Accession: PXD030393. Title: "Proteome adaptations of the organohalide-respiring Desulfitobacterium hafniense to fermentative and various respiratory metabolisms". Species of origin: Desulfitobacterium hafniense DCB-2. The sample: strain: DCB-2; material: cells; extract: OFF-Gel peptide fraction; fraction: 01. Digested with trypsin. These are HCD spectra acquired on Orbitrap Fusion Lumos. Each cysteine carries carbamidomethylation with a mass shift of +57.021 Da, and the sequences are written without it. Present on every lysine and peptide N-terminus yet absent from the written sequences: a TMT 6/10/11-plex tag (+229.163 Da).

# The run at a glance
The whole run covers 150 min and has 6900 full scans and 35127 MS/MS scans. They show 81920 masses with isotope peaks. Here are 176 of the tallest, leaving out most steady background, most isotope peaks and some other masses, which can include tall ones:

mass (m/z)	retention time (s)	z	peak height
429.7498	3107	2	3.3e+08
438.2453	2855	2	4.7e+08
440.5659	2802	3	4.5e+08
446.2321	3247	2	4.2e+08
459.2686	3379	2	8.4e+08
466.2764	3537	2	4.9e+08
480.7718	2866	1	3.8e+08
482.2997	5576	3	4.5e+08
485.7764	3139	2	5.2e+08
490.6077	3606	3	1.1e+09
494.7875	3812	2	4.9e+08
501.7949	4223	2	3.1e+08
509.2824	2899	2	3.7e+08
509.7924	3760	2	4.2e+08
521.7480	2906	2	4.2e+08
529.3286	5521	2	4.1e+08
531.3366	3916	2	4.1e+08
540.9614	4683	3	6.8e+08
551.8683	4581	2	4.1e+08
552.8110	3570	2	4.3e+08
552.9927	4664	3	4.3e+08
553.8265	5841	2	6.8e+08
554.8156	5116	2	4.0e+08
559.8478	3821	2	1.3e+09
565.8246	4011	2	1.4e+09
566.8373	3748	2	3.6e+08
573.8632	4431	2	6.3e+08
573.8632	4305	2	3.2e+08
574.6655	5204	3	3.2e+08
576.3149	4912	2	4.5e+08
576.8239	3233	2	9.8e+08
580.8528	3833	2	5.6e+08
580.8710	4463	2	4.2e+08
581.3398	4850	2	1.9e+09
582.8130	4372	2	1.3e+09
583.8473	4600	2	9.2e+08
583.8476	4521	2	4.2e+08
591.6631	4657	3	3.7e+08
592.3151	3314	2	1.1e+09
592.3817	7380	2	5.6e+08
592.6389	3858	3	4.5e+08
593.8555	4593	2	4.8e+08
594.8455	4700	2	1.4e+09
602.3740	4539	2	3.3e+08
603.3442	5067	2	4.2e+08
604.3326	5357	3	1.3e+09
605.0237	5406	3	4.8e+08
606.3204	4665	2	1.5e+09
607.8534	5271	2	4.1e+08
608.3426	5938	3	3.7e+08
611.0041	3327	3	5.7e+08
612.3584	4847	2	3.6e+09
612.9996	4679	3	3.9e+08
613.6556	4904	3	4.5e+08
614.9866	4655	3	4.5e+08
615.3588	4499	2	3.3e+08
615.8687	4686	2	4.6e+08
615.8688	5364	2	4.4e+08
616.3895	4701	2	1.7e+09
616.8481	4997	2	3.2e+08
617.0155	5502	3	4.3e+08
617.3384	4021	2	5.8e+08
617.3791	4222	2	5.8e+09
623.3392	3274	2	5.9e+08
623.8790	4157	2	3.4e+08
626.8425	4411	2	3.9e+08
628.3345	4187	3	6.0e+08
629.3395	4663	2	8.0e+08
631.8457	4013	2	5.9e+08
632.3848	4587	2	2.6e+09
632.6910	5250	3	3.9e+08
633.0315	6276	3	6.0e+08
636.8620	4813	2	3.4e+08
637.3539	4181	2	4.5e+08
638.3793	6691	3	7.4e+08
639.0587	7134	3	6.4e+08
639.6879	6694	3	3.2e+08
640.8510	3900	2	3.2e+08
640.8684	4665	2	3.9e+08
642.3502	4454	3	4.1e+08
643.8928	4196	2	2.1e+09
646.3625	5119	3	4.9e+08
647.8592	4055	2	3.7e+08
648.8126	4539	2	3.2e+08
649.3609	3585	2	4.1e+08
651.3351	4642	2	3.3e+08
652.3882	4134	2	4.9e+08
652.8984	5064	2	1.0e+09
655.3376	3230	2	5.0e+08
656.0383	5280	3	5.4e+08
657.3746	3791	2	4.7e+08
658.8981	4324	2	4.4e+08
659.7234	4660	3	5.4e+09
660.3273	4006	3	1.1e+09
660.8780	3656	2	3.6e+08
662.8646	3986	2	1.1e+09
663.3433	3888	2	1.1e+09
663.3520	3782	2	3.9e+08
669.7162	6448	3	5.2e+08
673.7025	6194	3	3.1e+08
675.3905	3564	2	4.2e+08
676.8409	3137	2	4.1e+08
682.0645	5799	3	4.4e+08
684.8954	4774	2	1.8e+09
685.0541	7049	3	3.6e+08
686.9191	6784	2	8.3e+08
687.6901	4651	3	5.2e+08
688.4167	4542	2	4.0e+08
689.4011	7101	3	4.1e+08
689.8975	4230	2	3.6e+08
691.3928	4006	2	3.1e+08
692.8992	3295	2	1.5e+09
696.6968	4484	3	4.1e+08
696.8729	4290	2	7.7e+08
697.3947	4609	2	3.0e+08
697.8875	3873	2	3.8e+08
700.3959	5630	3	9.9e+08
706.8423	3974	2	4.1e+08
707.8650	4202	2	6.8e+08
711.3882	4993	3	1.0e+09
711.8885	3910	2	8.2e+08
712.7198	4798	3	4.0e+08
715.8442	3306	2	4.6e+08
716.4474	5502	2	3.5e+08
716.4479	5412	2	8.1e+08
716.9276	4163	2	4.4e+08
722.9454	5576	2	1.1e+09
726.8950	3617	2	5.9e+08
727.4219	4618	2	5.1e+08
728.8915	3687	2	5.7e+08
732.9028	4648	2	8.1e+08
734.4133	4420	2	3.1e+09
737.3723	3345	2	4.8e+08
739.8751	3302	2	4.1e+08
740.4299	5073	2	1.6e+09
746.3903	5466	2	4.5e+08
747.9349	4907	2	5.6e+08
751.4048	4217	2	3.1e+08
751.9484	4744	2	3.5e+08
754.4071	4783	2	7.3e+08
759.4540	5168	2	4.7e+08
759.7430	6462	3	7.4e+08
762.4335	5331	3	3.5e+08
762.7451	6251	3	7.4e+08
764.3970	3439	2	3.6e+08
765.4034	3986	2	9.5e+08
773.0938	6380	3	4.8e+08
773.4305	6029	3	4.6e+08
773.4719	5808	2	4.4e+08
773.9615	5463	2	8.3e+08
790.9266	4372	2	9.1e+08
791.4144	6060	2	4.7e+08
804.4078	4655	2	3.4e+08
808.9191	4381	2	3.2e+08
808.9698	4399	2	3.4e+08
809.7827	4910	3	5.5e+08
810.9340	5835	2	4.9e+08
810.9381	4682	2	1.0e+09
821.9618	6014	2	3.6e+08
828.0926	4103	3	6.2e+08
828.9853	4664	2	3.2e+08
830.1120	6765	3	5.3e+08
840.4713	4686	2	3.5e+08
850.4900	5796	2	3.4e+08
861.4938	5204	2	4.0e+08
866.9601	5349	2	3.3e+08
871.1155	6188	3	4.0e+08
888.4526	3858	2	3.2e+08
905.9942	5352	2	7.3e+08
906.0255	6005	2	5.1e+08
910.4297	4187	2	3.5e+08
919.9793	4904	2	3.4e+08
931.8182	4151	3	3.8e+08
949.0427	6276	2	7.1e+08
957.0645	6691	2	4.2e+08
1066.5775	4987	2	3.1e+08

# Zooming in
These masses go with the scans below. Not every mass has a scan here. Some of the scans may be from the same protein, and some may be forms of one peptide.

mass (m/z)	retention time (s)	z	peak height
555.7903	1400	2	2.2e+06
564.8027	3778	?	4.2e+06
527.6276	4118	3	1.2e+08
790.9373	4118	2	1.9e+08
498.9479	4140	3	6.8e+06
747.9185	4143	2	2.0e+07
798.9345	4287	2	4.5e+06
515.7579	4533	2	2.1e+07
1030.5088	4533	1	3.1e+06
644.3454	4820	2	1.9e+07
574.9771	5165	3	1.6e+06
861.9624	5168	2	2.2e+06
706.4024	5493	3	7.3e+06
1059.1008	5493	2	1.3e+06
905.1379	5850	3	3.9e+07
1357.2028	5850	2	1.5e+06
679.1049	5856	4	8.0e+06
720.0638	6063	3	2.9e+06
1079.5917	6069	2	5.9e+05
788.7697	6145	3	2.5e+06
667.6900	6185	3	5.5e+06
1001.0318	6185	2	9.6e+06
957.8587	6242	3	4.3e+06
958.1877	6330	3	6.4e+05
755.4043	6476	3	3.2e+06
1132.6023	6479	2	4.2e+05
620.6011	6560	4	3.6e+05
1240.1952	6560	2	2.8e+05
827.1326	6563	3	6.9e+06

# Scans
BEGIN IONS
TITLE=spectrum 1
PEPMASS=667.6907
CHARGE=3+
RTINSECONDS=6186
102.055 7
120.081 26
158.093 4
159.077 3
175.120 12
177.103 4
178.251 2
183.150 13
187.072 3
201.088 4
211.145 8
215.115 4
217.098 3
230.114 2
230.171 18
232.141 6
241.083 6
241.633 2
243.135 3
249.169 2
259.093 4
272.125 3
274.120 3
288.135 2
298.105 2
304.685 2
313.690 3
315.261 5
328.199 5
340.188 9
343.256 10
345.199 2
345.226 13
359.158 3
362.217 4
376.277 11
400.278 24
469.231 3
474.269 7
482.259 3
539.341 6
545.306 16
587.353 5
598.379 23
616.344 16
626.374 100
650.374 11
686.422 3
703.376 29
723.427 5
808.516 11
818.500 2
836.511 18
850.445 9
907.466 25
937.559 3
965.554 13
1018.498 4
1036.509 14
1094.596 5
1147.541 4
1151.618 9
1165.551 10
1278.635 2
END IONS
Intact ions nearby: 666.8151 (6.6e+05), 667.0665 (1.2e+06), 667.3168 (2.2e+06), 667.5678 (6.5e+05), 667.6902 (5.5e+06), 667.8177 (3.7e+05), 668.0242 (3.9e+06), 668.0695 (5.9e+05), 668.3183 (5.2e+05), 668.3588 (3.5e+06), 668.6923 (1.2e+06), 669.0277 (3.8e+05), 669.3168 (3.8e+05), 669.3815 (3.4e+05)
Possible identities:
- LGPEPLEEGFSAAELGR: 99%
Protein: Formamidopyrimidine-DNA glycosylase (mutM, B8FU83)
Annotation: b4 at 626.374, y7 at 703.376, Imm-F at 120.081, y9 at 907.466, b2 at 400.278, a4 at 598.379, whole tag at 230.171, b6 at 836.511, y6 at 616.344, y5 at 545.306, y10 at 1036.509, y3 at 345.226, b7 at 965.554, internal PL-CO at 183.150, y1 at 175.120, a6 at 808.516, b1 at 343.256, y11 at 1165.551, y8 at 850.445, internal EPL at 340.188, b9 at 1151.618, internal PL at 211.145, Imm-E at 102.055, y4 at 474.269, internal EE-H2O at 241.083, y2 at 232.141, b8 at 1094.596, a1 at 315.261, y3-NH3 at 328.199, b5 at 723.427, y2-NH3 at 215.115, y1-NH3 at 158.093, internal EE at 259.093, y11-H2O at 1147.541, internal AE at 201.088, y10-H2O at 1018.498, a7 at 937.559, internal EPLE at 469.231, internal SA at 159.077, internal SAAE at 359.158, internal EG at 187.072, internal LE at 243.135, internal AAE at 272.125, internal SAA at 230.114, b6-H2O at 818.500, y12 at 1278.635

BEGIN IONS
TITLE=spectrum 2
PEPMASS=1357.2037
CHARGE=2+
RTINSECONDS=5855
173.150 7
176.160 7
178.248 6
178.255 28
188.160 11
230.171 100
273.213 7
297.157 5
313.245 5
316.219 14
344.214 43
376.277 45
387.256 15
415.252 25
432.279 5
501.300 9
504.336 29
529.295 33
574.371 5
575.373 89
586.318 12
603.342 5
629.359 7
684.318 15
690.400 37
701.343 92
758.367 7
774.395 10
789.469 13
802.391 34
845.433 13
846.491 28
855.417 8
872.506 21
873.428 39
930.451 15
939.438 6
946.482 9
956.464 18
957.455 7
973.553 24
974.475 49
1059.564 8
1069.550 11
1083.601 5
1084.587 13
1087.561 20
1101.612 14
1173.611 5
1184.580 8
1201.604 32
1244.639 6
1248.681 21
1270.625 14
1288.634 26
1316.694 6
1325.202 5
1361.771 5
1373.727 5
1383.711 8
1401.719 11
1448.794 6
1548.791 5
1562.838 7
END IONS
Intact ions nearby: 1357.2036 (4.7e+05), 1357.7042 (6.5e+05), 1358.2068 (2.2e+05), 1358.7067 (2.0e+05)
Possible identities:
- NANGDTATLNSIFQTM(+15.99)VDAQK: 99%
Protein: ABC transporter substrate-binding protein (Dhaf_1947, B8FR72)
Annotation: whole tag at 230.171, b5 at 701.343, y3 at 575.373, b8 at 974.475, y1 at 376.277, b1 at 344.214, b7 at 873.428, y4 at 690.400, b6 at 802.391, b3 at 529.295, b10 at 1201.604, y2 at 504.336, b11 at 1288.634, b2 at 415.252, y7-CH4SO at 973.553, y6-CH4SO at 872.506, y9-CH4SO at 1248.681, b9 at 1087.561, b8-H2O at 956.464, b5-NH3 at 684.318, a2 at 387.256, y8-CH4SO at 1101.612, b11-H2O at 1270.625, a1 at 316.219, a7 at 845.433, y5 at 789.469, b4 at 586.318, b9-H2O at 1069.550, b12 at 1401.719, a6 at 774.395, a8 at 946.482, a3 at 501.300, b10-NH3 at 1184.580, b7-H2O at 855.417, b12-H2O at 1383.711, a9 at 1059.564, b8-NH3 at 957.455, y12-CH4SO at 1562.838, y11-CH4SO at 1448.794, y10-CH4SO at 1361.771, a12 at 1373.727, a10 at 1173.611, b13 at 1548.791, prec-CH4SO++ at 1325.202

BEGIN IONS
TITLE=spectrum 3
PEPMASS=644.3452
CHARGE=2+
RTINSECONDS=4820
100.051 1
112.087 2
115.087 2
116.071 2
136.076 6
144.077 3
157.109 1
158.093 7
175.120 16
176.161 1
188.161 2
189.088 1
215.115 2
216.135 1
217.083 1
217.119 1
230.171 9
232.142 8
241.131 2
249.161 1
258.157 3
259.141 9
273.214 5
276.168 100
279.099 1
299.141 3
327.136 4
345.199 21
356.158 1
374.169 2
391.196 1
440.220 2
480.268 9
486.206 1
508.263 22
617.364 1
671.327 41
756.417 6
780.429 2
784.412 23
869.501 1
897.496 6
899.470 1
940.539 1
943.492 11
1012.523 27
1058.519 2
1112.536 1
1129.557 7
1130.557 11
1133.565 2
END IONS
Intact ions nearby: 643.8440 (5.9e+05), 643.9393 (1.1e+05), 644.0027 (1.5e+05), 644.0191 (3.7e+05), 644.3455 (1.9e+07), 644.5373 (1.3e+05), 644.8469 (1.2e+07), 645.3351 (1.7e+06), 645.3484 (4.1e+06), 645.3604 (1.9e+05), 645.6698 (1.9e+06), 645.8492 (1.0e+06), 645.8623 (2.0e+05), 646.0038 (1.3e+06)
Possible identities:
- DYYIIDTR: 99%
Protein: Rhodanese domain protein (Dhaf_1225, B8G167)
Annotation: y2 at 276.168, b3 at 671.327, b6 at 1012.523, b4 at 784.412, b2 at 508.263, b1 at 345.199, y1 at 175.120, y7 at 943.492, y2-NH3 at 259.141, a2 at 480.268, whole tag at 230.171, y1-NH3 at 158.093, a4 at 756.417, Imm-Y at 136.076, b5 at 897.496, internal YY at 327.136, internal YY-CO at 299.141, y2-H2O at 258.157, y3-NH3 at 374.169, y6 at 780.429, internal YYI at 440.220, Imm-R-NH3 at 112.087, y5 at 617.364, y3 at 391.196, internal DT at 217.083, internal DT-CO at 189.088, y1-H2O at 157.109, a5 at 869.501

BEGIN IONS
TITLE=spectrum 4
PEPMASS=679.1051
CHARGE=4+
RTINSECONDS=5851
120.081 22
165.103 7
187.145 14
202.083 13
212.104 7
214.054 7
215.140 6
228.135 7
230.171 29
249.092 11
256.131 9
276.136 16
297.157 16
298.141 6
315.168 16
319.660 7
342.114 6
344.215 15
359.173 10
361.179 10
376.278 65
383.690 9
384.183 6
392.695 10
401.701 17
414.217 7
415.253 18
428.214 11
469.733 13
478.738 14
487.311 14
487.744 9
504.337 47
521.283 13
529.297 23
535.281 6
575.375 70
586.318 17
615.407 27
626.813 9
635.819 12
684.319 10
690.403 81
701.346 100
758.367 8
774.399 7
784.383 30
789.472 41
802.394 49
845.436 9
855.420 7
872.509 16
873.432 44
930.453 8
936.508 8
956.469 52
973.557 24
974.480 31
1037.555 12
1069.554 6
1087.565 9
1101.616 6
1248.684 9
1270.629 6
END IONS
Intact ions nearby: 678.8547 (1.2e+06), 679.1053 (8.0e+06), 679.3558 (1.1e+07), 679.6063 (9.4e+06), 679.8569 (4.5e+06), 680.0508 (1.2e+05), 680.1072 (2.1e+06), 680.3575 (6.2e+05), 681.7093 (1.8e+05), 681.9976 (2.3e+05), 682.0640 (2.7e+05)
Same neutral mass as scan 2, at another charge and at about the same time. The peaks in common include that scan's b7, b8, b9, y1, y2, y3, y4 and y5.
Possible identities:
- NANGDTATLNSIFQTM(+15.99)VDAQK: 99%
Protein: ABC transporter substrate-binding protein (Dhaf_1947, B8FR72)
Annotation: b5 at 701.346, y4 at 690.403, y3 at 575.375, y1 at 376.278, b8-H2O at 956.469, b6 at 802.394, y2 at 504.337, b7 at 873.432, y5 at 789.472, b8 at 974.480, b6-H2O at 784.383, whole tag at 230.171, y7-CH4SO at 973.557, b3 at 529.297, Imm-F at 120.081, b2 at 415.253, b4 at 586.318, internal LNS-H2O at 297.157, y6-CH4SO at 872.509, internal LNS at 315.168, internal FQ at 276.136, b1 at 344.215, y2-NH3 at 487.311, internal TL-CO at 187.145, internal NS at 202.083, y7 at 1037.555, internal TM(+15.99) at 249.092, b5-NH3 at 684.319, b9 at 1087.565, a7 at 845.436, y9-CH4SO at 1248.684, y6 at 936.508, b7-H2O at 855.420, internal LN at 228.135, a6 at 774.399, b9-H2O at 1069.554, internal TL at 215.140, y8-CH4SO at 1101.616, b11-H2O at 1270.629

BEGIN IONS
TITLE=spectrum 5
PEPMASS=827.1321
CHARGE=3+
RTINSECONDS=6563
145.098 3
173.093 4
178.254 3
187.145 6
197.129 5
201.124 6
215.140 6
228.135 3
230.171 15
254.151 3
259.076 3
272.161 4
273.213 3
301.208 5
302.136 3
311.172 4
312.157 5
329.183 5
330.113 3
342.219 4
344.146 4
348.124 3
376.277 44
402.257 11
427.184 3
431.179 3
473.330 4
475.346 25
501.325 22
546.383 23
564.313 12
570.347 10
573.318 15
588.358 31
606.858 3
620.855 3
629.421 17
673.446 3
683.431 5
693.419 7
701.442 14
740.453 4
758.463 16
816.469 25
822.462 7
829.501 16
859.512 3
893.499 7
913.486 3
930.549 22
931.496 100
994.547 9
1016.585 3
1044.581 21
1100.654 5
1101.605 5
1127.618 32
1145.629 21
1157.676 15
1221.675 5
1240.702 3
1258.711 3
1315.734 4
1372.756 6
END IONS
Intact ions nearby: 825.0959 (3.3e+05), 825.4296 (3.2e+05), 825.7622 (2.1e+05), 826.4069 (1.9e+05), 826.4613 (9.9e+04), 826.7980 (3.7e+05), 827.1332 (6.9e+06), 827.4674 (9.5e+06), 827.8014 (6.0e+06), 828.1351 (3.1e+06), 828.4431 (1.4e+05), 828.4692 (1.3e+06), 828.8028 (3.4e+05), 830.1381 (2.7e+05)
Possible identities:
- ATVSIDDITIGGITAEM(+15.99)AVK: 99%
Protein: ABC transporter substrate-binding protein (Dhaf_1947, B8FR72)
Annotation: b7 at 931.496, y1 at 376.277, b9-H2O at 1127.618, b4 at 588.358, y2 at 475.346, b6 at 816.469, y3 at 546.383, y7-CH4SO at 930.549, b3 at 501.325, b8 at 1044.581, b9 at 1145.629, y4-CH4SO at 629.421, y6-CH4SO at 829.501, y5-CH4SO at 758.463, whole tag at 230.171, y10-CH4SO at 1157.676, b5 at 701.442, b2 at 402.257, b4-H2O at 570.347, y7 at 994.547, y5 at 822.462, y4 at 693.419, y6 at 893.499, b12 at 1372.756, internal IT-CO at 187.145, internal TV at 201.124, internal IT at 215.140, b1 at 301.208, y10 at 1221.675, b5-H2O at 683.431, y9-CH4SO at 1100.654, internal TIGG at 329.183, internal IT-H2O at 197.129, b11 at 1315.734, a3 at 473.330, internal IDD at 344.146, internal TIG at 272.161, internal TA at 173.093, b10-H2O at 1240.702, b7-H2O at 913.486, internal IGG at 228.135, internal TAE at 302.136, a1 at 273.213, internal AEM(+15.99)-H2O at 330.113, a5 at 673.446, b10 at 1258.711, a8 at 1016.585, internal SIDD at 431.179, internal TIG-H2O at 254.151, internal TA-CO at 145.098, internal AEM(+15.99) at 348.124

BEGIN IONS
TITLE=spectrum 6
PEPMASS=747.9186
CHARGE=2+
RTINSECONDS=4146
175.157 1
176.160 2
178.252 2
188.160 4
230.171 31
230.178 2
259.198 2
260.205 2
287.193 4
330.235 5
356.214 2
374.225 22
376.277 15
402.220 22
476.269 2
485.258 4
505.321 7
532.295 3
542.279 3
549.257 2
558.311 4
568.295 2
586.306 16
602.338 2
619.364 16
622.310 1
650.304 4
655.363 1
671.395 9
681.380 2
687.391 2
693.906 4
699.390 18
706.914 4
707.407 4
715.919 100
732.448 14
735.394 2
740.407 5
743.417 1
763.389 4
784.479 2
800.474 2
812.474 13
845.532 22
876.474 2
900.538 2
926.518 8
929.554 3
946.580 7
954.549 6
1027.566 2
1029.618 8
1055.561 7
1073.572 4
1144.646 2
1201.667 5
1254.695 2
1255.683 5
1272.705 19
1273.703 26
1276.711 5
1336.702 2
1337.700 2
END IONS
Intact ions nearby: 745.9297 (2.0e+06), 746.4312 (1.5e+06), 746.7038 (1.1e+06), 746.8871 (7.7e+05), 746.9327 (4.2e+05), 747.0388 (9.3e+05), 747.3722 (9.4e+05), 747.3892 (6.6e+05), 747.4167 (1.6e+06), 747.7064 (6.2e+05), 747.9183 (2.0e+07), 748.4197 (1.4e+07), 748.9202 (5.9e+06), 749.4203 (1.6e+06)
Possible identities:
- GDM(+15.99)TIINEK: 99%
Protein: Rhodanese domain protein (Dhaf_1225, B8G167)
Annotation: prec-CH4SO++ at 715.919, whole tag at 230.171, a2 at 374.225, b2 at 402.220, y5 at 845.532, b5-CH4SO at 699.390, y3 at 619.364, b4-CH4SO at 586.306, y1 at 376.277, y4 at 732.448, b6-CH4SO at 812.474, y7-CH4SO at 1029.618, b7-CH4SO at 926.518, y2 at 505.321, b8-CH4SO at 1055.561, y6 at 946.580, b3-CH4SO at 485.258, b1 at 287.193, b4 at 650.304, b5 at 763.389, y6-NH3 at 929.554, a5 at 735.394, y8-CH4SO at 1144.646, y3-NH3 at 602.338, a1 at 259.198, b6 at 876.474, b3 at 549.257, a4 at 622.310

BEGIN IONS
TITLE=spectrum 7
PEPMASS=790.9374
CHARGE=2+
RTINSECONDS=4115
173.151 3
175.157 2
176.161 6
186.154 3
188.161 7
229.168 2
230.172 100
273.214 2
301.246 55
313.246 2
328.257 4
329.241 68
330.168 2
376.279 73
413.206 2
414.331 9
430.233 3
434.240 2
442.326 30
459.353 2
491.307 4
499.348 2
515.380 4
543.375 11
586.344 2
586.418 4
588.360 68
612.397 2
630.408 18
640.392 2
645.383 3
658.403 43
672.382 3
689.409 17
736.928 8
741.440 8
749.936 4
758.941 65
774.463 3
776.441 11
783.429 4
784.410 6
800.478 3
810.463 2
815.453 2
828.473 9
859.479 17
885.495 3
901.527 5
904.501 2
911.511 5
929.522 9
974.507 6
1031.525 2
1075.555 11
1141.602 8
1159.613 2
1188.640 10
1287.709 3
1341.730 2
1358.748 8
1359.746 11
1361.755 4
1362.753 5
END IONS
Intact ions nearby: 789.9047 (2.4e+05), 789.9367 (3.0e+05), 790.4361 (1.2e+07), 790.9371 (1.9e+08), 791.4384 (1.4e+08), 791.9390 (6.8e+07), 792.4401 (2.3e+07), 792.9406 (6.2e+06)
Possible identities:
- VITDM(+15.99)STPDK: 99%
Protein: ABC transporter substrate-binding protein (Dhaf_1947, B8FR72)
Annotation: whole tag at 230.172, y1 at 376.279, y3 at 588.360, b1 at 329.241, prec-CH4SO++ at 758.941, a1 at 301.246, b4 at 658.403, b2 at 442.326, a4 at 630.408, y6-CH4SO at 859.479, y4 at 689.409, y8-CH4SO at 1075.555, y5 at 776.441, b3 at 543.375, y9-CH4SO at 1188.640, b6-CH4SO at 828.473, a2 at 414.331, b7-CH4SO at 929.522, b9-CH4SO at 1141.602, b5-CH4SO at 741.440, y7-CH4SO at 974.507, a3 at 515.380, y2 at 491.307, y4-NH3 at 672.382, b4-H2O at 640.392, internal ITD at 330.168

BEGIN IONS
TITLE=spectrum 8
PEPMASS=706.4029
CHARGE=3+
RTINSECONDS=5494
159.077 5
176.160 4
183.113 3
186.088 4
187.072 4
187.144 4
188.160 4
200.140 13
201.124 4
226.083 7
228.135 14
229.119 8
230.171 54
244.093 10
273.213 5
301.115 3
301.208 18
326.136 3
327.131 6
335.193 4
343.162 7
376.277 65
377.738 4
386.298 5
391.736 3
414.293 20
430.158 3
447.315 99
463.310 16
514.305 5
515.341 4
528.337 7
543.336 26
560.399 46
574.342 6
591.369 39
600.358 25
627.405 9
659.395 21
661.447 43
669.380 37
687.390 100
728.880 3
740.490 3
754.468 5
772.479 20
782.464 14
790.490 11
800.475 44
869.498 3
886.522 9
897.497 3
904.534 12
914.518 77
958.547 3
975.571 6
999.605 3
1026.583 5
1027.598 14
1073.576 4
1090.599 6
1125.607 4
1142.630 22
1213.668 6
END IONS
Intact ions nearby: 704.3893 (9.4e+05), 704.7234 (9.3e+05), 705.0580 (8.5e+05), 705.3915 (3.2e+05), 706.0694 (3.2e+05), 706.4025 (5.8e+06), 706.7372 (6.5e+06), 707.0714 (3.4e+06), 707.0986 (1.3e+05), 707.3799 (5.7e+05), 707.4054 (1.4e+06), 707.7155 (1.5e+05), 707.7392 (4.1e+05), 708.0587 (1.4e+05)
Possible identities:
- AIEGSINIDANETLAK: 99%
Protein: Rhodanese domain protein (Dhaf_1225, B8G167)
Annotation: b5 at 687.390, y2 at 447.315, b7 at 914.518, y1 at 376.277, whole tag at 230.171, y3 at 560.399, b6 at 800.475, y4 at 661.447, b5-H2O at 669.380, b3 at 543.336, b4 at 600.358, b9 at 1142.630, a5 at 659.395, b2 at 414.293, y5-H2O at 772.479, b1 at 301.208, internal IN at 228.135, b6-H2O at 782.464, b8 at 1027.598, internal IN-CO at 200.140, y6 at 904.534, y5 at 790.490, internal NE at 244.093, y6-H2O at 886.522, internal ID at 229.119, internal NID at 343.162, internal NE-H2O at 226.083, y8 at 1090.599, y7 at 975.571, b10 at 1213.668, a2 at 386.298, a1 at 273.213, internal EG-CO at 159.077, internal AN at 186.088, y8-NH3 at 1073.576, internal EG at 187.072, a3 at 515.341, internal SI at 201.124, b9-NH3 at 1125.607, internal DAN at 301.115, internal DANE at 430.158, internal SI-H2O at 183.113, y7-NH3 at 958.547, a8 at 999.605, b7-NH3 at 897.497

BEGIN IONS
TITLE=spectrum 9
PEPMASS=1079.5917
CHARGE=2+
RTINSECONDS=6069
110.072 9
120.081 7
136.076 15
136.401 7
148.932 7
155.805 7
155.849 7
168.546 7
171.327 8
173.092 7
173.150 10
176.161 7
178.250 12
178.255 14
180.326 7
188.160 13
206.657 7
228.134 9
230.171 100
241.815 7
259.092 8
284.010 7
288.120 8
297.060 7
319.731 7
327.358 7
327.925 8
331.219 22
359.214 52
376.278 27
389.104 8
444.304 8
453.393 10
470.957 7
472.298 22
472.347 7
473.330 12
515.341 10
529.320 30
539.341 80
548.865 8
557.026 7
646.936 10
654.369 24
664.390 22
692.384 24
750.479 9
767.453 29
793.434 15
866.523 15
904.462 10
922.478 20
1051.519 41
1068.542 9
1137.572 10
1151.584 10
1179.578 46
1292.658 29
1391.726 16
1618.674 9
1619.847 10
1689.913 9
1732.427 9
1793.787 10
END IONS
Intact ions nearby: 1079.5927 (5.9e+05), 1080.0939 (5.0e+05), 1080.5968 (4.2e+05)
Possible identities:
- ELGYTEEQLVIDYK: 99%
Protein: ABC transporter substrate-binding protein (Dhaf_1947, B8FR72)
Annotation: whole tag at 230.171, y2 at 539.341, b1 at 359.214, b8 at 1179.578, b7 at 1051.519, b3 at 529.320, b9 at 1292.658, y4 at 767.453, y1 at 376.278, y3 at 654.369, b4 at 692.384, a4 at 664.390, b2 at 472.298, a1 at 331.219, b6 at 922.478, b10 at 1391.726, b5 at 793.434, y5 at 866.523, Imm-Y at 136.076, a8 at 1151.584, b12 at 1619.847, b6-H2O at 904.462, a2 at 444.304, internal EE at 259.092

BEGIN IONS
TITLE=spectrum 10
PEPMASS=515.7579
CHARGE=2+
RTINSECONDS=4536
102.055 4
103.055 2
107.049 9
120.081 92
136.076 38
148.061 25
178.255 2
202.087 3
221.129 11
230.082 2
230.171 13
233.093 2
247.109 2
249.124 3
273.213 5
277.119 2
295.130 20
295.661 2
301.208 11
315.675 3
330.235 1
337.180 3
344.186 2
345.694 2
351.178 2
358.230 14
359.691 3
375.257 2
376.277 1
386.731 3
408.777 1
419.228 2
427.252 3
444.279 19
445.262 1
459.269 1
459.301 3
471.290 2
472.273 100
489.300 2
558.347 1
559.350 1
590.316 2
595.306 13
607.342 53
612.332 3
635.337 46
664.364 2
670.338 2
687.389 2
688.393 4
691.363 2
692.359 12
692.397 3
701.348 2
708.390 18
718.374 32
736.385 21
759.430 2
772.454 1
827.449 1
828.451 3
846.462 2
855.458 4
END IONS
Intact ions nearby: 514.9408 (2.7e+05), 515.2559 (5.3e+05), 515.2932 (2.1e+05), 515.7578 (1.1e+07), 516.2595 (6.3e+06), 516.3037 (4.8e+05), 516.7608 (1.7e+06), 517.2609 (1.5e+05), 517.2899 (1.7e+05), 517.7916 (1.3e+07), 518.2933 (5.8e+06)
Possible identities:
- AGNYTFE: 99%
Protein: Rhodanese domain protein (Dhaf_1225, B8G167)
Annotation: b3 at 472.273, Imm-F at 120.081, a4 at 607.342, b4 at 635.337, Imm-Y at 136.076, b5-H2O at 718.374, y1 at 148.061, b5 at 736.385, y2 at 295.130, a3 at 444.279, a5 at 708.390, b2 at 358.230, whole tag at 230.171, b1 at 301.208, internal TF-CO at 221.129, a1 at 273.213, Imm-E at 102.055, internal TF at 249.124, y2-H2O at 277.119, a2 at 330.235

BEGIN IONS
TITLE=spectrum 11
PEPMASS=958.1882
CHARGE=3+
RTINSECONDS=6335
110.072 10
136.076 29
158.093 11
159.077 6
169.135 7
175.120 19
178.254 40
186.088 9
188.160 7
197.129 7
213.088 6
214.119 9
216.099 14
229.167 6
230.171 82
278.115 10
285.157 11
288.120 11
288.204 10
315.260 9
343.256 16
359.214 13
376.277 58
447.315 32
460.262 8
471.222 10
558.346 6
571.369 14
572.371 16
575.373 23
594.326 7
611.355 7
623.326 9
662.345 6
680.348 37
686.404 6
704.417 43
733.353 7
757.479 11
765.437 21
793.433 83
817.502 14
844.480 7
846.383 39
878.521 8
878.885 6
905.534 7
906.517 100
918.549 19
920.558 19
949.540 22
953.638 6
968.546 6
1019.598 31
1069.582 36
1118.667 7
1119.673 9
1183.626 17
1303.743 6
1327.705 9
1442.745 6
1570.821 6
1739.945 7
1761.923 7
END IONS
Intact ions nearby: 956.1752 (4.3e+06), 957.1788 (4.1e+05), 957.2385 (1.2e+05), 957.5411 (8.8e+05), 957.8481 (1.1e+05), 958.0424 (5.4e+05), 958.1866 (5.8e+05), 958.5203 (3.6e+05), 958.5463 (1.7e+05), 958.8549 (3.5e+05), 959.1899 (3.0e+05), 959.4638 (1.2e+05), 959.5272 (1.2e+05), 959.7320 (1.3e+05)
Possible identities:
- Q(+0.98)TYGLIYNTGEVNAVTTIEQAK: 99%
Protein: ABC transporter substrate-binding protein (Dhaf_1947, B8FR72)
Annotation: b6 at 906.517, b5 at 793.433, whole tag at 230.171, y1 at 376.277, y4 at 704.417, b4 at 680.348, b7 at 1069.582, y2 at 447.315, y7 at 1019.598, Imm-Y at 136.076, y3 at 575.373, a5 at 765.437, y6 at 918.549, b8 at 1183.626, internal NT at 216.099, y5 at 817.502, b1 at 359.214, internal VNA at 285.157, internal NA-CO at 158.093, internal TGE at 288.120, internal YN at 278.115, internal VN at 214.119, b3 at 623.326, y8 M+1 at 1119.673, internal NA at 186.088, a6 at 878.521, b2 at 460.262, y8 at 1118.667, internal TG at 159.077, y4-H2O at 686.404, y3-NH3 at 558.346, y10 at 1303.743

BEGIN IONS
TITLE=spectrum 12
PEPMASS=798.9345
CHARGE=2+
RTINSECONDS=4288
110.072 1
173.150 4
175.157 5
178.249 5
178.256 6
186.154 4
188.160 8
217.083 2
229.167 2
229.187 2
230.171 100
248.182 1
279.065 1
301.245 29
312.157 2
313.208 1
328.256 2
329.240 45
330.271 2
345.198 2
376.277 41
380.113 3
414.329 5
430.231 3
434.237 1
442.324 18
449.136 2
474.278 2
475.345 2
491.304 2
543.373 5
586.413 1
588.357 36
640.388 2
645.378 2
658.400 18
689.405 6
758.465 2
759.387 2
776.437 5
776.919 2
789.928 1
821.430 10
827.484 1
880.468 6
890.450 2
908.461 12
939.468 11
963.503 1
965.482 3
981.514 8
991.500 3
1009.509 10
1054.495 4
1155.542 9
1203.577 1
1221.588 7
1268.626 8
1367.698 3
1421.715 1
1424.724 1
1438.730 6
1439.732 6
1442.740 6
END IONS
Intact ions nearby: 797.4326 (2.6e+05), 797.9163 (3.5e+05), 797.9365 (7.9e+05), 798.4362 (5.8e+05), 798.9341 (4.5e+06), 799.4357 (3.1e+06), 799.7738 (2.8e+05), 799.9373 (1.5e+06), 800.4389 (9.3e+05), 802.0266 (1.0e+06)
Compared with scan 7, the neutral mass is about 15.99 Da heavier. Shared peaks include scan 7's b2, b3, b4, y1, y2, y3, y4 and y5.
Possible identities:
- VITDM(+31.99)STPDK: 90%
Protein: ABC transporter substrate-binding protein (Dhaf_1947, B8FR72)
Annotation: whole tag at 230.171, b1 at 329.240, y1 at 376.277, y3 at 588.357, a1 at 301.245, b4 at 658.400, b2 at 442.324, b6 at 908.461, y6 at 939.468, b5 at 821.430, b7 at 1009.509, y8 at 1155.542, a7 at 981.514, y9 at 1268.626, b9 at 1221.588, a6 at 880.468, y4 at 689.405, y5 at 776.437, a2 at 414.329, b3 at 543.373, y7 at 1054.495, b7-H2O at 991.500, internal TDM(+31.99) at 380.113, y2 at 491.304, internal TD at 217.083, b6-H2O at 890.450, y2-NH3 at 474.278, b4-H2O at 640.388, internal DM(+31.99) at 279.065, b9-H2O at 1203.577, prec-H2O++ at 789.928

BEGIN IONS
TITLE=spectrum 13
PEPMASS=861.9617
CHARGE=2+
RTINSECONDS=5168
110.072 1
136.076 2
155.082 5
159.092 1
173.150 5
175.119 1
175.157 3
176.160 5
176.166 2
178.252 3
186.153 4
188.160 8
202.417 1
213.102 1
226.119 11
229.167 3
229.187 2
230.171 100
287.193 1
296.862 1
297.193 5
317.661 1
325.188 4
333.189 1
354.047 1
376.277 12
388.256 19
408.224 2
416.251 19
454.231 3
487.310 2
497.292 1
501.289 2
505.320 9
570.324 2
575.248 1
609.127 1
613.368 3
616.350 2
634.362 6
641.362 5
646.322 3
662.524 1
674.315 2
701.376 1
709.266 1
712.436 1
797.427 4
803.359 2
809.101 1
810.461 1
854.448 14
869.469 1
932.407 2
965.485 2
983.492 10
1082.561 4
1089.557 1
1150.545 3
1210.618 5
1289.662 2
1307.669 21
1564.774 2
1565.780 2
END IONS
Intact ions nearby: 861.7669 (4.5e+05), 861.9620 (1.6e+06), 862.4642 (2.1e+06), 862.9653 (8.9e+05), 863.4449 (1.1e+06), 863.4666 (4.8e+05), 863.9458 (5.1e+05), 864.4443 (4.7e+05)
Possible identities:
- WPGAVEGYEEK: 99%
Protein: Formamidopyrimidine-DNA glycosylase (mutM, B8FU83)
Annotation: whole tag at 230.171, y10 at 1307.669, b1 at 416.251, a1 at 388.256, y5 at 854.448, y1 at 376.277, internal PGA at 226.119, y6 at 983.492, y2 at 505.320, y3 at 634.362, internal PG at 155.082, b4 at 641.362, y9 at 1210.618, y4 at 797.427, internal PGAV at 325.188, y7 at 1082.561, a4 at 613.368, internal PGAVE at 454.231, b3 at 570.324, y10-H2O at 1289.662, Imm-Y at 136.076, y6-H2O at 965.485, y2-H2O at 487.310, y3-H2O at 616.350, b8 at 1089.557, b6 at 869.469, Imm-W at 159.092

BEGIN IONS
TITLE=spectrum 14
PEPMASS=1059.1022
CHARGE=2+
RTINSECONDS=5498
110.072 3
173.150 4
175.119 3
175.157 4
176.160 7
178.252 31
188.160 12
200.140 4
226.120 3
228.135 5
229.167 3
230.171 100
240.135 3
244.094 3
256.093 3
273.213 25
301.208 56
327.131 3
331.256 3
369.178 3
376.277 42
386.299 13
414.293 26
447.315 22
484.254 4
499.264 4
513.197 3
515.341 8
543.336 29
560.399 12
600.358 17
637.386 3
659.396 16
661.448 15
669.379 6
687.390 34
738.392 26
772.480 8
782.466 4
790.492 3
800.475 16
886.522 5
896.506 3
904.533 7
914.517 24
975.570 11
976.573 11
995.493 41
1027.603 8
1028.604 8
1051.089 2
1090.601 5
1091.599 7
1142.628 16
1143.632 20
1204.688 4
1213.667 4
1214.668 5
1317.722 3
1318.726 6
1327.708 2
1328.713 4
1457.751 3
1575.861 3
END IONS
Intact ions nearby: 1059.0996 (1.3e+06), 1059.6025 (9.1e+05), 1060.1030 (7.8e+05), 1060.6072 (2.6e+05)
Same neutral mass as scan 8, at another charge and at about the same time. The peaks in common include scan 8's y1, y2, y3, y4, y5, y6, y7 and y8.
Possible identities:
- AIEGSINIDANETLAK: 99%
Protein: Rhodanese domain protein (Dhaf_1225, B8G167)
Annotation: whole tag at 230.171, b1 at 301.208, y1 at 376.277, b5 at 687.390, b3 at 543.336, b2 at 414.293, a1 at 273.213, b7 at 914.517, y2 at 447.315, b9 M+1 at 1143.632, b4 at 600.358, b6 at 800.475, b9 at 1142.628, a5 at 659.396, y4 at 661.448, a2 at 386.299, y3 at 560.399, y7 M+1 at 976.573, y7 at 975.570, y5-H2O at 772.480, b8 M+1 at 1028.604, a3 at 515.341, b8 at 1027.603, y6 at 904.533, b5-H2O at 669.379, internal IN at 228.135, b10 M+1 at 1214.668, y8 at 1090.601, y6-H2O at 886.522, b6-H2O at 782.466, b10 at 1213.667, internal IN-CO at 200.140, b11 M+1 at 1328.713, y5 at 790.492, internal NE at 244.094, y10 at 1317.722, b7-H2O at 896.506, b11 at 1327.708

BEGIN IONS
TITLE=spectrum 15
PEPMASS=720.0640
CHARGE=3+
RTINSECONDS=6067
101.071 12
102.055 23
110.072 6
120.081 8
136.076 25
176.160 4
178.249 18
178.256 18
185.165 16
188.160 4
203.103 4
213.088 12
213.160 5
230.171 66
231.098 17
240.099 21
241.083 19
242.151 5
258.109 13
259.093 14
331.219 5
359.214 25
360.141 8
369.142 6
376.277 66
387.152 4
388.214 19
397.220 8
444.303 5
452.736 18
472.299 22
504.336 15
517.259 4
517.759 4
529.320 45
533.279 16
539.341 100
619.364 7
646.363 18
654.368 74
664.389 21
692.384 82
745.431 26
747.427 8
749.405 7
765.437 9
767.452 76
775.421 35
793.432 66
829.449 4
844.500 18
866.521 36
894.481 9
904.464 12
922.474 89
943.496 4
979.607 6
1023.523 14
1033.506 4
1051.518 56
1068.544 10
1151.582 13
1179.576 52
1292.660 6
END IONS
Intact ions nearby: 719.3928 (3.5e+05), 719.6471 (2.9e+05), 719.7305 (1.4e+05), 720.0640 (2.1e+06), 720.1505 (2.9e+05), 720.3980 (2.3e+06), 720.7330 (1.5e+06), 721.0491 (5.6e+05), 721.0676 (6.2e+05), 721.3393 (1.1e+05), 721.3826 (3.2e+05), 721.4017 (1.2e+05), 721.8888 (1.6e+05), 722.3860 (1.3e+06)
The same neutral mass as scan 9, in a different charge state and at about the same time. Recurring here: scan 9's b7, b8, b9, y1, y2, y3, y4 and y5.
Possible identities:
- ELGYTEEQLVIDYK: 99%
Protein: ABC transporter substrate-binding protein (Dhaf_1947, B8FR72)
Annotation: y2 at 539.341, b6 at 922.474, b4 at 692.384, y4 at 767.452, y3 at 654.368, b5 at 793.432, y1 at 376.277, whole tag at 230.171, b7 at 1051.518, b8 at 1179.576, b3 at 529.320, y5 at 866.521, b5-H2O at 775.421, b1 at 359.214, Imm-Y at 136.076, Imm-E at 102.055, b2 at 472.299, a4 at 664.389, internal EQ-H2O at 240.099, internal EE-H2O at 241.083, internal TE at 231.098, internal LV-CO at 185.165, internal EE at 259.093, a7 at 1023.523, a8 at 1151.582, internal EQ at 258.109, internal TE-H2O at 213.088, b6-H2O at 904.464, Imm-Q at 101.071, a6 at 894.481, a5 at 765.437, internal TEE at 360.141, b9 at 1292.660, y6 at 979.607, internal EEQ-H2O at 369.142, a1 at 331.219, internal QL at 242.151, internal LV at 213.160, a2 at 444.303, b7-H2O at 1033.506, internal EEQ at 387.152, internal TE-CO at 203.103

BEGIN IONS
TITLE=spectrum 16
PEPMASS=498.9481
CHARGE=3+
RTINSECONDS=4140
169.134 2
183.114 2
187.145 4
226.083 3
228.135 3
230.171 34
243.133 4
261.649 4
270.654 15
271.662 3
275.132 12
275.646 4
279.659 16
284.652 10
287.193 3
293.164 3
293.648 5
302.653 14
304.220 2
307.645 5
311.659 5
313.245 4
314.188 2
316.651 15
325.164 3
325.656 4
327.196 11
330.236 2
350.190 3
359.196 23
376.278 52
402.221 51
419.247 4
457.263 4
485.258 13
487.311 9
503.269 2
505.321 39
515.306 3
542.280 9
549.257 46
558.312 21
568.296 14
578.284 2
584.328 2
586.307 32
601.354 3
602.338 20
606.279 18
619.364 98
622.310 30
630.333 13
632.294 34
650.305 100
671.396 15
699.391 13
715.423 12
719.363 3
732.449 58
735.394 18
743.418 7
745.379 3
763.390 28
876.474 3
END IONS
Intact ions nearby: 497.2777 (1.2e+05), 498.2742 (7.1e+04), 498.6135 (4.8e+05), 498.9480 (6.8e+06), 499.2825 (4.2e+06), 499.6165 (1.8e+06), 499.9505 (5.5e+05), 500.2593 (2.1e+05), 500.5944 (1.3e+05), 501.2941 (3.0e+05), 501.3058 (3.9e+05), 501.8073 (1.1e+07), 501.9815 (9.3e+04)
Same neutral mass as scan 6, at another charge and at about the same time. Shared peaks include scan 6's b3, b4, b5, b6, y1, y2, y3 and y4.
Possible identities:
- GDM(+15.99)TIINEK: 99%
Protein: Rhodanese domain protein (Dhaf_1225, B8G167)
Annotation: b4 at 650.305, y3 at 619.364, y4 at 732.449, y1 at 376.278, b2 at 402.221, b3 at 549.257, y2 at 505.321, b4-H2O at 632.294, whole tag at 230.171, b4-CH4SO at 586.307, a4 at 622.310, b5 at 763.390, y3-NH3 at 602.338, a5 at 735.394, b5-CH4SO at 699.391, b3-CH4SO at 485.258, y4-NH3 at 715.423, y2-H2O at 487.311, b1 at 287.193, internal IN at 228.135, b5-H2O at 745.379, y3-H2O at 601.354, b6 at 876.474

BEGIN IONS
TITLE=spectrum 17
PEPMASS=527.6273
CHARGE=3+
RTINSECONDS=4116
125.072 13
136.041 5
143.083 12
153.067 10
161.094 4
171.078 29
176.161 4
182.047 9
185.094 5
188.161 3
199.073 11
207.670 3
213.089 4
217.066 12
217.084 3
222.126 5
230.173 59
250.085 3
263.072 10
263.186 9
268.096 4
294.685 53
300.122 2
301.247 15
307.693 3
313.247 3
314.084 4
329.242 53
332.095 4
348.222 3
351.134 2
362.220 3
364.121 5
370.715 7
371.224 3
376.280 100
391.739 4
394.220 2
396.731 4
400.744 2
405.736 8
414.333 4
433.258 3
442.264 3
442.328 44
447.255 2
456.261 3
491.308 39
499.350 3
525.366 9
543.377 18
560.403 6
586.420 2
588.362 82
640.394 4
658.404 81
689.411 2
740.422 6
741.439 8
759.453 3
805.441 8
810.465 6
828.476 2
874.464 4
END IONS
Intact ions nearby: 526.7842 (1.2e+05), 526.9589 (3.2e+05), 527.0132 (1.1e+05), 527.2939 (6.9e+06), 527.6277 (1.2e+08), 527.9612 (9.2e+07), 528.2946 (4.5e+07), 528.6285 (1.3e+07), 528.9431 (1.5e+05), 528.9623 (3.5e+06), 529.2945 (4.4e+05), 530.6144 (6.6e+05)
Same neutral mass as scan 7, at another charge and at about the same time. The peaks in common include scan 7's b1, b2, b3, b4, y1, y2, y3 and y4.
Possible identities:
- VITDM(+15.99)STPDK: 99%
Protein: ABC transporter substrate-binding protein (Dhaf_1947, B8FR72)
Annotation: y1 at 376.280, y3 at 588.362, b4 at 658.404, whole tag at 230.173, b1 at 329.242, y3++ at 294.685, b2 at 442.328, y2 at 491.308, b3 at 543.377, a1 at 301.247, internal TD-H2O at 199.073, internal DM(+15.99) at 263.072, b3-H2O at 525.366, b5 at 805.441, b5-CH4SO at 741.439, internal TDM(+15.99) at 364.121, internal PD-CO at 185.094, b6-H2O at 874.464, b4-H2O at 640.394, internal PD at 213.089, a2 at 414.333, internal TD at 217.084, b6-CH4SO at 828.476, y4 at 689.411

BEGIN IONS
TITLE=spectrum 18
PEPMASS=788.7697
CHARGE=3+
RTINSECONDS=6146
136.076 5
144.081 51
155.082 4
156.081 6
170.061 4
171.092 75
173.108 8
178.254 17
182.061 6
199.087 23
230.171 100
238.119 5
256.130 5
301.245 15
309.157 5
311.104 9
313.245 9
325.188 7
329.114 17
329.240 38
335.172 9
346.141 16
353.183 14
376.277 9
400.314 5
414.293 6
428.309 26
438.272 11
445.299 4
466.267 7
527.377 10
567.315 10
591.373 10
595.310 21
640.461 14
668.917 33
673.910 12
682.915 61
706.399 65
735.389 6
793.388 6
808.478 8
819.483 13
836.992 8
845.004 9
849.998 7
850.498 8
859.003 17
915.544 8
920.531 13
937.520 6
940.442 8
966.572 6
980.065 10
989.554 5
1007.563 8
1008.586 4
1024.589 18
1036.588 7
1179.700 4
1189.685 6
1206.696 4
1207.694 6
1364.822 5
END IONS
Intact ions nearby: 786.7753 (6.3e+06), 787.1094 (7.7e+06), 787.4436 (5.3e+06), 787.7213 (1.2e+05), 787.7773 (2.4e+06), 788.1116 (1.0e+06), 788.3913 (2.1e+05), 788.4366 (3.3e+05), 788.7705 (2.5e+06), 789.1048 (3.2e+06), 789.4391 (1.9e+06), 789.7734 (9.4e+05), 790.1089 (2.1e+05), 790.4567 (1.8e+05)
Possible identities: unassigned

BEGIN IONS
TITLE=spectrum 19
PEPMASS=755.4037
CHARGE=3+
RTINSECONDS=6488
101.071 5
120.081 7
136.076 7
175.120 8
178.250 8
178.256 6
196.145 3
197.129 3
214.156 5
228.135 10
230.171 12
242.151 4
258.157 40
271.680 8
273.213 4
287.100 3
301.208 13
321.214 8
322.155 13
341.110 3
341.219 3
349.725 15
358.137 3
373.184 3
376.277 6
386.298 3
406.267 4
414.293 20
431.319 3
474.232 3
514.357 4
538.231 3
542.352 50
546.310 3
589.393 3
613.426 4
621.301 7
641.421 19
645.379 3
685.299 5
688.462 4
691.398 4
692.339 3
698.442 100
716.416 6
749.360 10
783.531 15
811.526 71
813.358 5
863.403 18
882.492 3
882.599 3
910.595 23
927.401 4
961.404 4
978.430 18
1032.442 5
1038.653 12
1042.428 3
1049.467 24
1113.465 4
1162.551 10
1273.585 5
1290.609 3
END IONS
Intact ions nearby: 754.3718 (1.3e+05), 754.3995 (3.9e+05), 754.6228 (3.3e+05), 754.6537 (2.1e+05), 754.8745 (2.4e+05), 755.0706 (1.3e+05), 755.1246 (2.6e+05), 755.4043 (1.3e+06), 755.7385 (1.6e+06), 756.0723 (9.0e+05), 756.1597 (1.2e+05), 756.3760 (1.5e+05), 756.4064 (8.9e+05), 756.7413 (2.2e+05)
Possible identities:
- AIQVGLVQLADNGAFTDM(+15.99)R: 99%
Protein: ABC transporter substrate-binding protein (Dhaf_1947, B8FR72)
Annotation: b5 at 698.442, b6 at 811.526, b3 at 542.352, y2-CH4SO at 258.157, y10-CH4SO at 1049.467, b7 at 910.595, b2 at 414.293, b4 at 641.421, y8-CH4SO at 863.403, y9-CH4SO at 978.430, a6 at 783.531, b1 at 301.208, y2 at 322.155, whole tag at 230.171, b8 at 1038.653, internal QV at 228.135, y11-CH4SO at 1162.551, y7-CH4SO at 749.360, y1 at 175.120, Imm-F at 120.081, y5-CH4SO at 621.301, y5 at 685.299, Imm-Q at 101.071, internal IQ-CO at 214.156, y7 at 813.358, a3 at 514.357, a1 at 273.213, a4 at 613.426, y10 at 1113.465, y8 at 927.401, internal IQ at 242.151, y6-CH4SO at 692.339, y4 at 538.231, internal DNG at 287.100, a7 at 882.599, y4-CH4SO at 474.232, internal IQV at 341.219, y9 at 1042.428, y12-CH4SO at 1290.609, a2 at 386.298, internal ADNG at 358.137, y3-CH4SO at 373.184

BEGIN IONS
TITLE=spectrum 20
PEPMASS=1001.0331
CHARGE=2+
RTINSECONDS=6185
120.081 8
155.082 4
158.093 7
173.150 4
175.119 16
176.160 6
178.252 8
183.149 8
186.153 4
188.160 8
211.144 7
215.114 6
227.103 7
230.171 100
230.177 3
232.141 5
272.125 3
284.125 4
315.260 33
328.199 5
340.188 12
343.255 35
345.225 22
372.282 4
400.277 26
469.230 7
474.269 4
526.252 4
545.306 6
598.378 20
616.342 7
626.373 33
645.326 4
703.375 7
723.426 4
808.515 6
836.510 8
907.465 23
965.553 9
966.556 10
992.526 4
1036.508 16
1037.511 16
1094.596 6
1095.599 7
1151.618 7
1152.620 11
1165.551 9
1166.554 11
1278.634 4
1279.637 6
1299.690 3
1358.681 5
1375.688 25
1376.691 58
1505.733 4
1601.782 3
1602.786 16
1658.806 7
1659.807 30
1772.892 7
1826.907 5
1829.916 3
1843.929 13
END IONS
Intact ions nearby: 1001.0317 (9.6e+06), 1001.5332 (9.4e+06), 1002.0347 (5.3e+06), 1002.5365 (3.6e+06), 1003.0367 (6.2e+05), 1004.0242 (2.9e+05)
Same neutral mass as scan 1, at another charge and at about the same time. Recurring here: that scan's y4, y5, y6, y7, y9, y10, y11 and y12.
Possible identities:
- LGPEPLEEGFSAAELGR: 99%
Protein: Formamidopyrimidine-DNA glycosylase (mutM, B8FU83)
Annotation: whole tag at 230.171, b1 at 343.255, b4 at 626.373, a1 at 315.260, b2 at 400.277, y13 at 1375.688, y9 at 907.465, y3 at 345.225, a4 at 598.378, y10 M+1 at 1037.511, y10 at 1036.508, y1 at 175.119, internal EPL at 340.188, y11 M+1 at 1166.554, b7 M+1 at 966.556, b7 at 965.553, y11 at 1165.551, internal PL-CO at 183.149, b6 at 836.510, Imm-F at 120.081, b9 at 1151.618, internal EPLE at 469.230, y16 at 1658.806, internal PE at 227.103, b8 M+1 at 1095.599, y1-NH3 at 158.093, y7 at 703.375, y6 at 616.342, internal PL at 211.144, y2-NH3 at 215.114, b8 at 1094.596, y12 M+1 at 1279.637, y5 at 545.306, a6 at 808.515, y2 at 232.141, y3-NH3 at 328.199, prec-NH3++ at 992.526, internal GP at 155.082, a2 at 372.282, internal GPE at 284.125, y12 at 1278.634, b5 at 723.426, internal PLEEG at 526.252, y4 at 474.269, y15 at 1601.782, internal AAE at 272.125

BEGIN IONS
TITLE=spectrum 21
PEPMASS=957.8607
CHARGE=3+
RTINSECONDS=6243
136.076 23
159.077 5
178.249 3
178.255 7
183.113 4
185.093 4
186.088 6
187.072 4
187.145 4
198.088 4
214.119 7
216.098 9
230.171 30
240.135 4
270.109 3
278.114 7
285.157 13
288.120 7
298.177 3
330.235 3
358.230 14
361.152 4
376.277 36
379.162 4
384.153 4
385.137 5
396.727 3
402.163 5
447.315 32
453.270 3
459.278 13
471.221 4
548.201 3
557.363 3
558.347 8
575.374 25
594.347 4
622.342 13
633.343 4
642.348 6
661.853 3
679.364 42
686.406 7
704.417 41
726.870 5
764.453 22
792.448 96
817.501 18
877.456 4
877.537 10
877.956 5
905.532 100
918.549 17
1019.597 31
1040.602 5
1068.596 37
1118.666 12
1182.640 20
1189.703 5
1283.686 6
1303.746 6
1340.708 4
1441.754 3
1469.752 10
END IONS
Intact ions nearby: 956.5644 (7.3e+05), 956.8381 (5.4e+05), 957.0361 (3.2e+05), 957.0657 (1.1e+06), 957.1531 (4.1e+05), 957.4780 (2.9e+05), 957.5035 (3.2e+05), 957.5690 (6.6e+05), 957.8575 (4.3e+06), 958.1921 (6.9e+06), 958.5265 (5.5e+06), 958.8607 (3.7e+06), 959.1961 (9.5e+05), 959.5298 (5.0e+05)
Compared with scan 11, the neutral mass is about 0.98 Da lighter. Shared peaks include that scan's y2, y3, y4, y5, y6, y7, y8 and y10. Shifted by that mass: that scan's b1 to 358.230, b2 to 459.278, b3 to 622.342, b4 to 679.364, b5 to 792.448.
Possible identities:
- QTYGLIYNTGEVNAVTTIEQAK: 99%
Protein: ABC transporter substrate-binding protein (Dhaf_1947, B8FR72)
Annotation: b6 at 905.532, b5 at 792.448, b4 at 679.364, y4 at 704.417, b7 at 1068.596, y1 at 376.277, y2 at 447.315, y7 at 1019.597, whole tag at 230.171, y3 at 575.374, Imm-Y at 136.076, a5 at 764.453, b8 at 1182.640, y5 at 817.501, y6 at 918.549, b1 at 358.230, b2 at 459.278, internal VNA at 285.157, b3 at 622.342, y8 at 1118.666, a6 at 877.537, b11 at 1469.752, internal NT at 216.098, y3-NH3 at 558.347, internal YN at 278.114, internal VN at 214.119, y4-H2O at 686.406, internal TGE at 288.120, y10 at 1303.746, internal NA at 186.088, b9 at 1283.686, internal TG at 159.077, y9 at 1189.703, a7 at 1040.602, internal NTGE at 402.163, internal YNT-H2O at 361.152, internal GE at 187.072, internal NT-H2O at 198.088, b10 at 1340.708, a3 at 594.347, internal YNT at 379.162, a11 at 1441.754, a1 at 330.235, internal TGE-H2O at 270.109, y3-H2O at 557.363

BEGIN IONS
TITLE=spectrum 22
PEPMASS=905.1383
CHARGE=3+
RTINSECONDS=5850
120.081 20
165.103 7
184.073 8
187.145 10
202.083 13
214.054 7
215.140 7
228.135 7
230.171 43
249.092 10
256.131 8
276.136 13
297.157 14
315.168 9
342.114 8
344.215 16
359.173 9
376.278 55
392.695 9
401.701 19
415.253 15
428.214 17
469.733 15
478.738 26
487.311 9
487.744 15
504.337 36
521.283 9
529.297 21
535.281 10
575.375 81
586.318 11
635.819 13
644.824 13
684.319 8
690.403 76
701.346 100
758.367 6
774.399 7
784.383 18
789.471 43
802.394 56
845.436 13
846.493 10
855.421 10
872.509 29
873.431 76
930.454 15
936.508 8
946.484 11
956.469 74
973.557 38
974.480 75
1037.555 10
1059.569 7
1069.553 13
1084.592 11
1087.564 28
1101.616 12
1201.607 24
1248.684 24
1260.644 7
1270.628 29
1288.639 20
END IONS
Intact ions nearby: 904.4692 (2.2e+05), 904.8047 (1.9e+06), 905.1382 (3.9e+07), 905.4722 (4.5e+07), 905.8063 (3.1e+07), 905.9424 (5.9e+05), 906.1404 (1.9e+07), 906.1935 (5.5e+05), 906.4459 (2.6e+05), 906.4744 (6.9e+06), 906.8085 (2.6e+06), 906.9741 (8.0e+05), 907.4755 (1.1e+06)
The same neutral mass as scan 2, in a different charge state and at about the same time. Shared peaks include scan 2's b9, b10, b11, y1, y2, y3, y4 and y5.
Possible identities:
- NANGDTATLNSIFQTM(+15.99)VDAQK: 99%
Protein: ABC transporter substrate-binding protein (Dhaf_1947, B8FR72)
Annotation: b5 at 701.346, y3 at 575.375, b7 at 873.431, y4 at 690.403, b8 at 974.480, b8-H2O at 956.469, b6 at 802.394, y1 at 376.278, y5 at 789.471, whole tag at 230.171, y7-CH4SO at 973.557, y2 at 504.337, y6-CH4SO at 872.509, b11-H2O at 1270.628, b9 at 1087.564, b10 at 1201.607, y9-CH4SO at 1248.684, b3 at 529.297, b11 at 1288.639, Imm-F at 120.081, b6-H2O at 784.383, b1 at 344.215, b2 at 415.253, internal LNS-H2O at 297.157, internal NS at 202.083, a7 at 845.436, b9-H2O at 1069.553, internal FQ at 276.136, y8-CH4SO at 1101.616, a8 at 946.484, b4 at 586.318, y7 at 1037.555, internal TM(+15.99) at 249.092, internal TL-CO at 187.145, b7-H2O at 855.421, y2-NH3 at 487.311, internal LNS at 315.168, y6 at 936.508, b5-NH3 at 684.319, internal NS-H2O at 184.073, a9 at 1059.569, internal TL at 215.140, internal LN at 228.135, a11 at 1260.644, a6 at 774.399

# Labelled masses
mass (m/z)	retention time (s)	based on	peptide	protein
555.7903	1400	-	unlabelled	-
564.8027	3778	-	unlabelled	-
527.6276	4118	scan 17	VITDM(+15.99)STPDK	ABC transporter substrate-binding protein (B8FR72)
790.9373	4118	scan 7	VITDM(+15.99)STPDK	ABC transporter substrate-binding protein (B8FR72)
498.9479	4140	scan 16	GDM(+15.99)TIINEK	Rhodanese domain protein (B8G167)
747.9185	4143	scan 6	GDM(+15.99)TIINEK	Rhodanese domain protein (B8G167)
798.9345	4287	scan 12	VITDM(+31.99)STPDK	ABC transporter substrate-binding protein (B8FR72)
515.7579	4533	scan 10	AGNYTFE	Rhodanese domain protein (B8G167)
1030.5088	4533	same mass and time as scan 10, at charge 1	AGNYTFE	Rhodanese domain protein (B8G167)
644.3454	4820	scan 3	DYYIIDTR	Rhodanese domain protein (B8G167)
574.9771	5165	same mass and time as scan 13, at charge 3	WPGAVEGYEEK	mutM
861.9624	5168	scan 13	WPGAVEGYEEK	mutM
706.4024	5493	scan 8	AIEGSINIDANETLAK	Rhodanese domain protein (B8G167)
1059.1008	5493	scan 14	AIEGSINIDANETLAK	Rhodanese domain protein (B8G167)
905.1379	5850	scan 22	NANGDTATLNSIFQTM(+15.99)VDAQK	ABC transporter substrate-binding protein (B8FR72)
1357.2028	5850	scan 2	NANGDTATLNSIFQTM(+15.99)VDAQK	ABC transporter substrate-binding protein (B8FR72)
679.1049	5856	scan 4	NANGDTATLNSIFQTM(+15.99)VDAQK	ABC transporter substrate-binding protein (B8FR72)
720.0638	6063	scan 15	ELGYTEEQLVIDYK	ABC transporter substrate-binding protein (B8FR72)
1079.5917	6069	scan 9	ELGYTEEQLVIDYK	ABC transporter substrate-binding protein (B8FR72)
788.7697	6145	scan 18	unlabelled	-
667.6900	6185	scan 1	LGPEPLEEGFSAAELGR	mutM
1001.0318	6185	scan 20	LGPEPLEEGFSAAELGR	mutM
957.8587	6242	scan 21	QTYGLIYNTGEVNAVTTIEQAK	ABC transporter substrate-binding protein (B8FR72)
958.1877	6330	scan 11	Q(+0.98)TYGLIYNTGEVNAVTTIEQAK	ABC transporter substrate-binding protein (B8FR72)
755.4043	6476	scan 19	AIQVGLVQLADNGAFTDM(+15.99)R	ABC transporter substrate-binding protein (B8FR72)
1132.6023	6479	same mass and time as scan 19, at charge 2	AIQVGLVQLADNGAFTDM(+15.99)R	ABC transporter substrate-binding protein (B8FR72)
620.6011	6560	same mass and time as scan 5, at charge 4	ATVSIDDITIGGITAEM(+15.99)AVK	ABC transporter substrate-binding protein (B8FR72)
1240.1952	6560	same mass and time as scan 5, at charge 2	ATVSIDDITIGGITAEM(+15.99)AVK	ABC transporter substrate-binding protein (B8FR72)
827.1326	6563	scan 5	ATVSIDDITIGGITAEM(+15.99)AVK	ABC transporter substrate-binding protein (B8FR72)

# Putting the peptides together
- Scans 1, 13 and 20: 2 peptides of Formamidopyrimidine-DNA glycosylase (mutM, B8FU83). These scans cover residues 30-40 and 133-149 of its 273 residues.
- Scans 2, 4, 5, 7, 9, 11, 12, 15, 17, 19, 21 and 22: 6 peptides of ABC transporter substrate-binding protein (Dhaf_1947, B8FR72). These scans cover residues 34-52, 61-95, 131-140, 166-187 and 262-281 of its 327 residues.
- Scans 3, 6, 8, 10, 14 and 16: 4 peptides of Rhodanese domain protein (Dhaf_1225, B8G167). These scans cover residues 88-112, 190-197 and 278-284 of its 284 residues.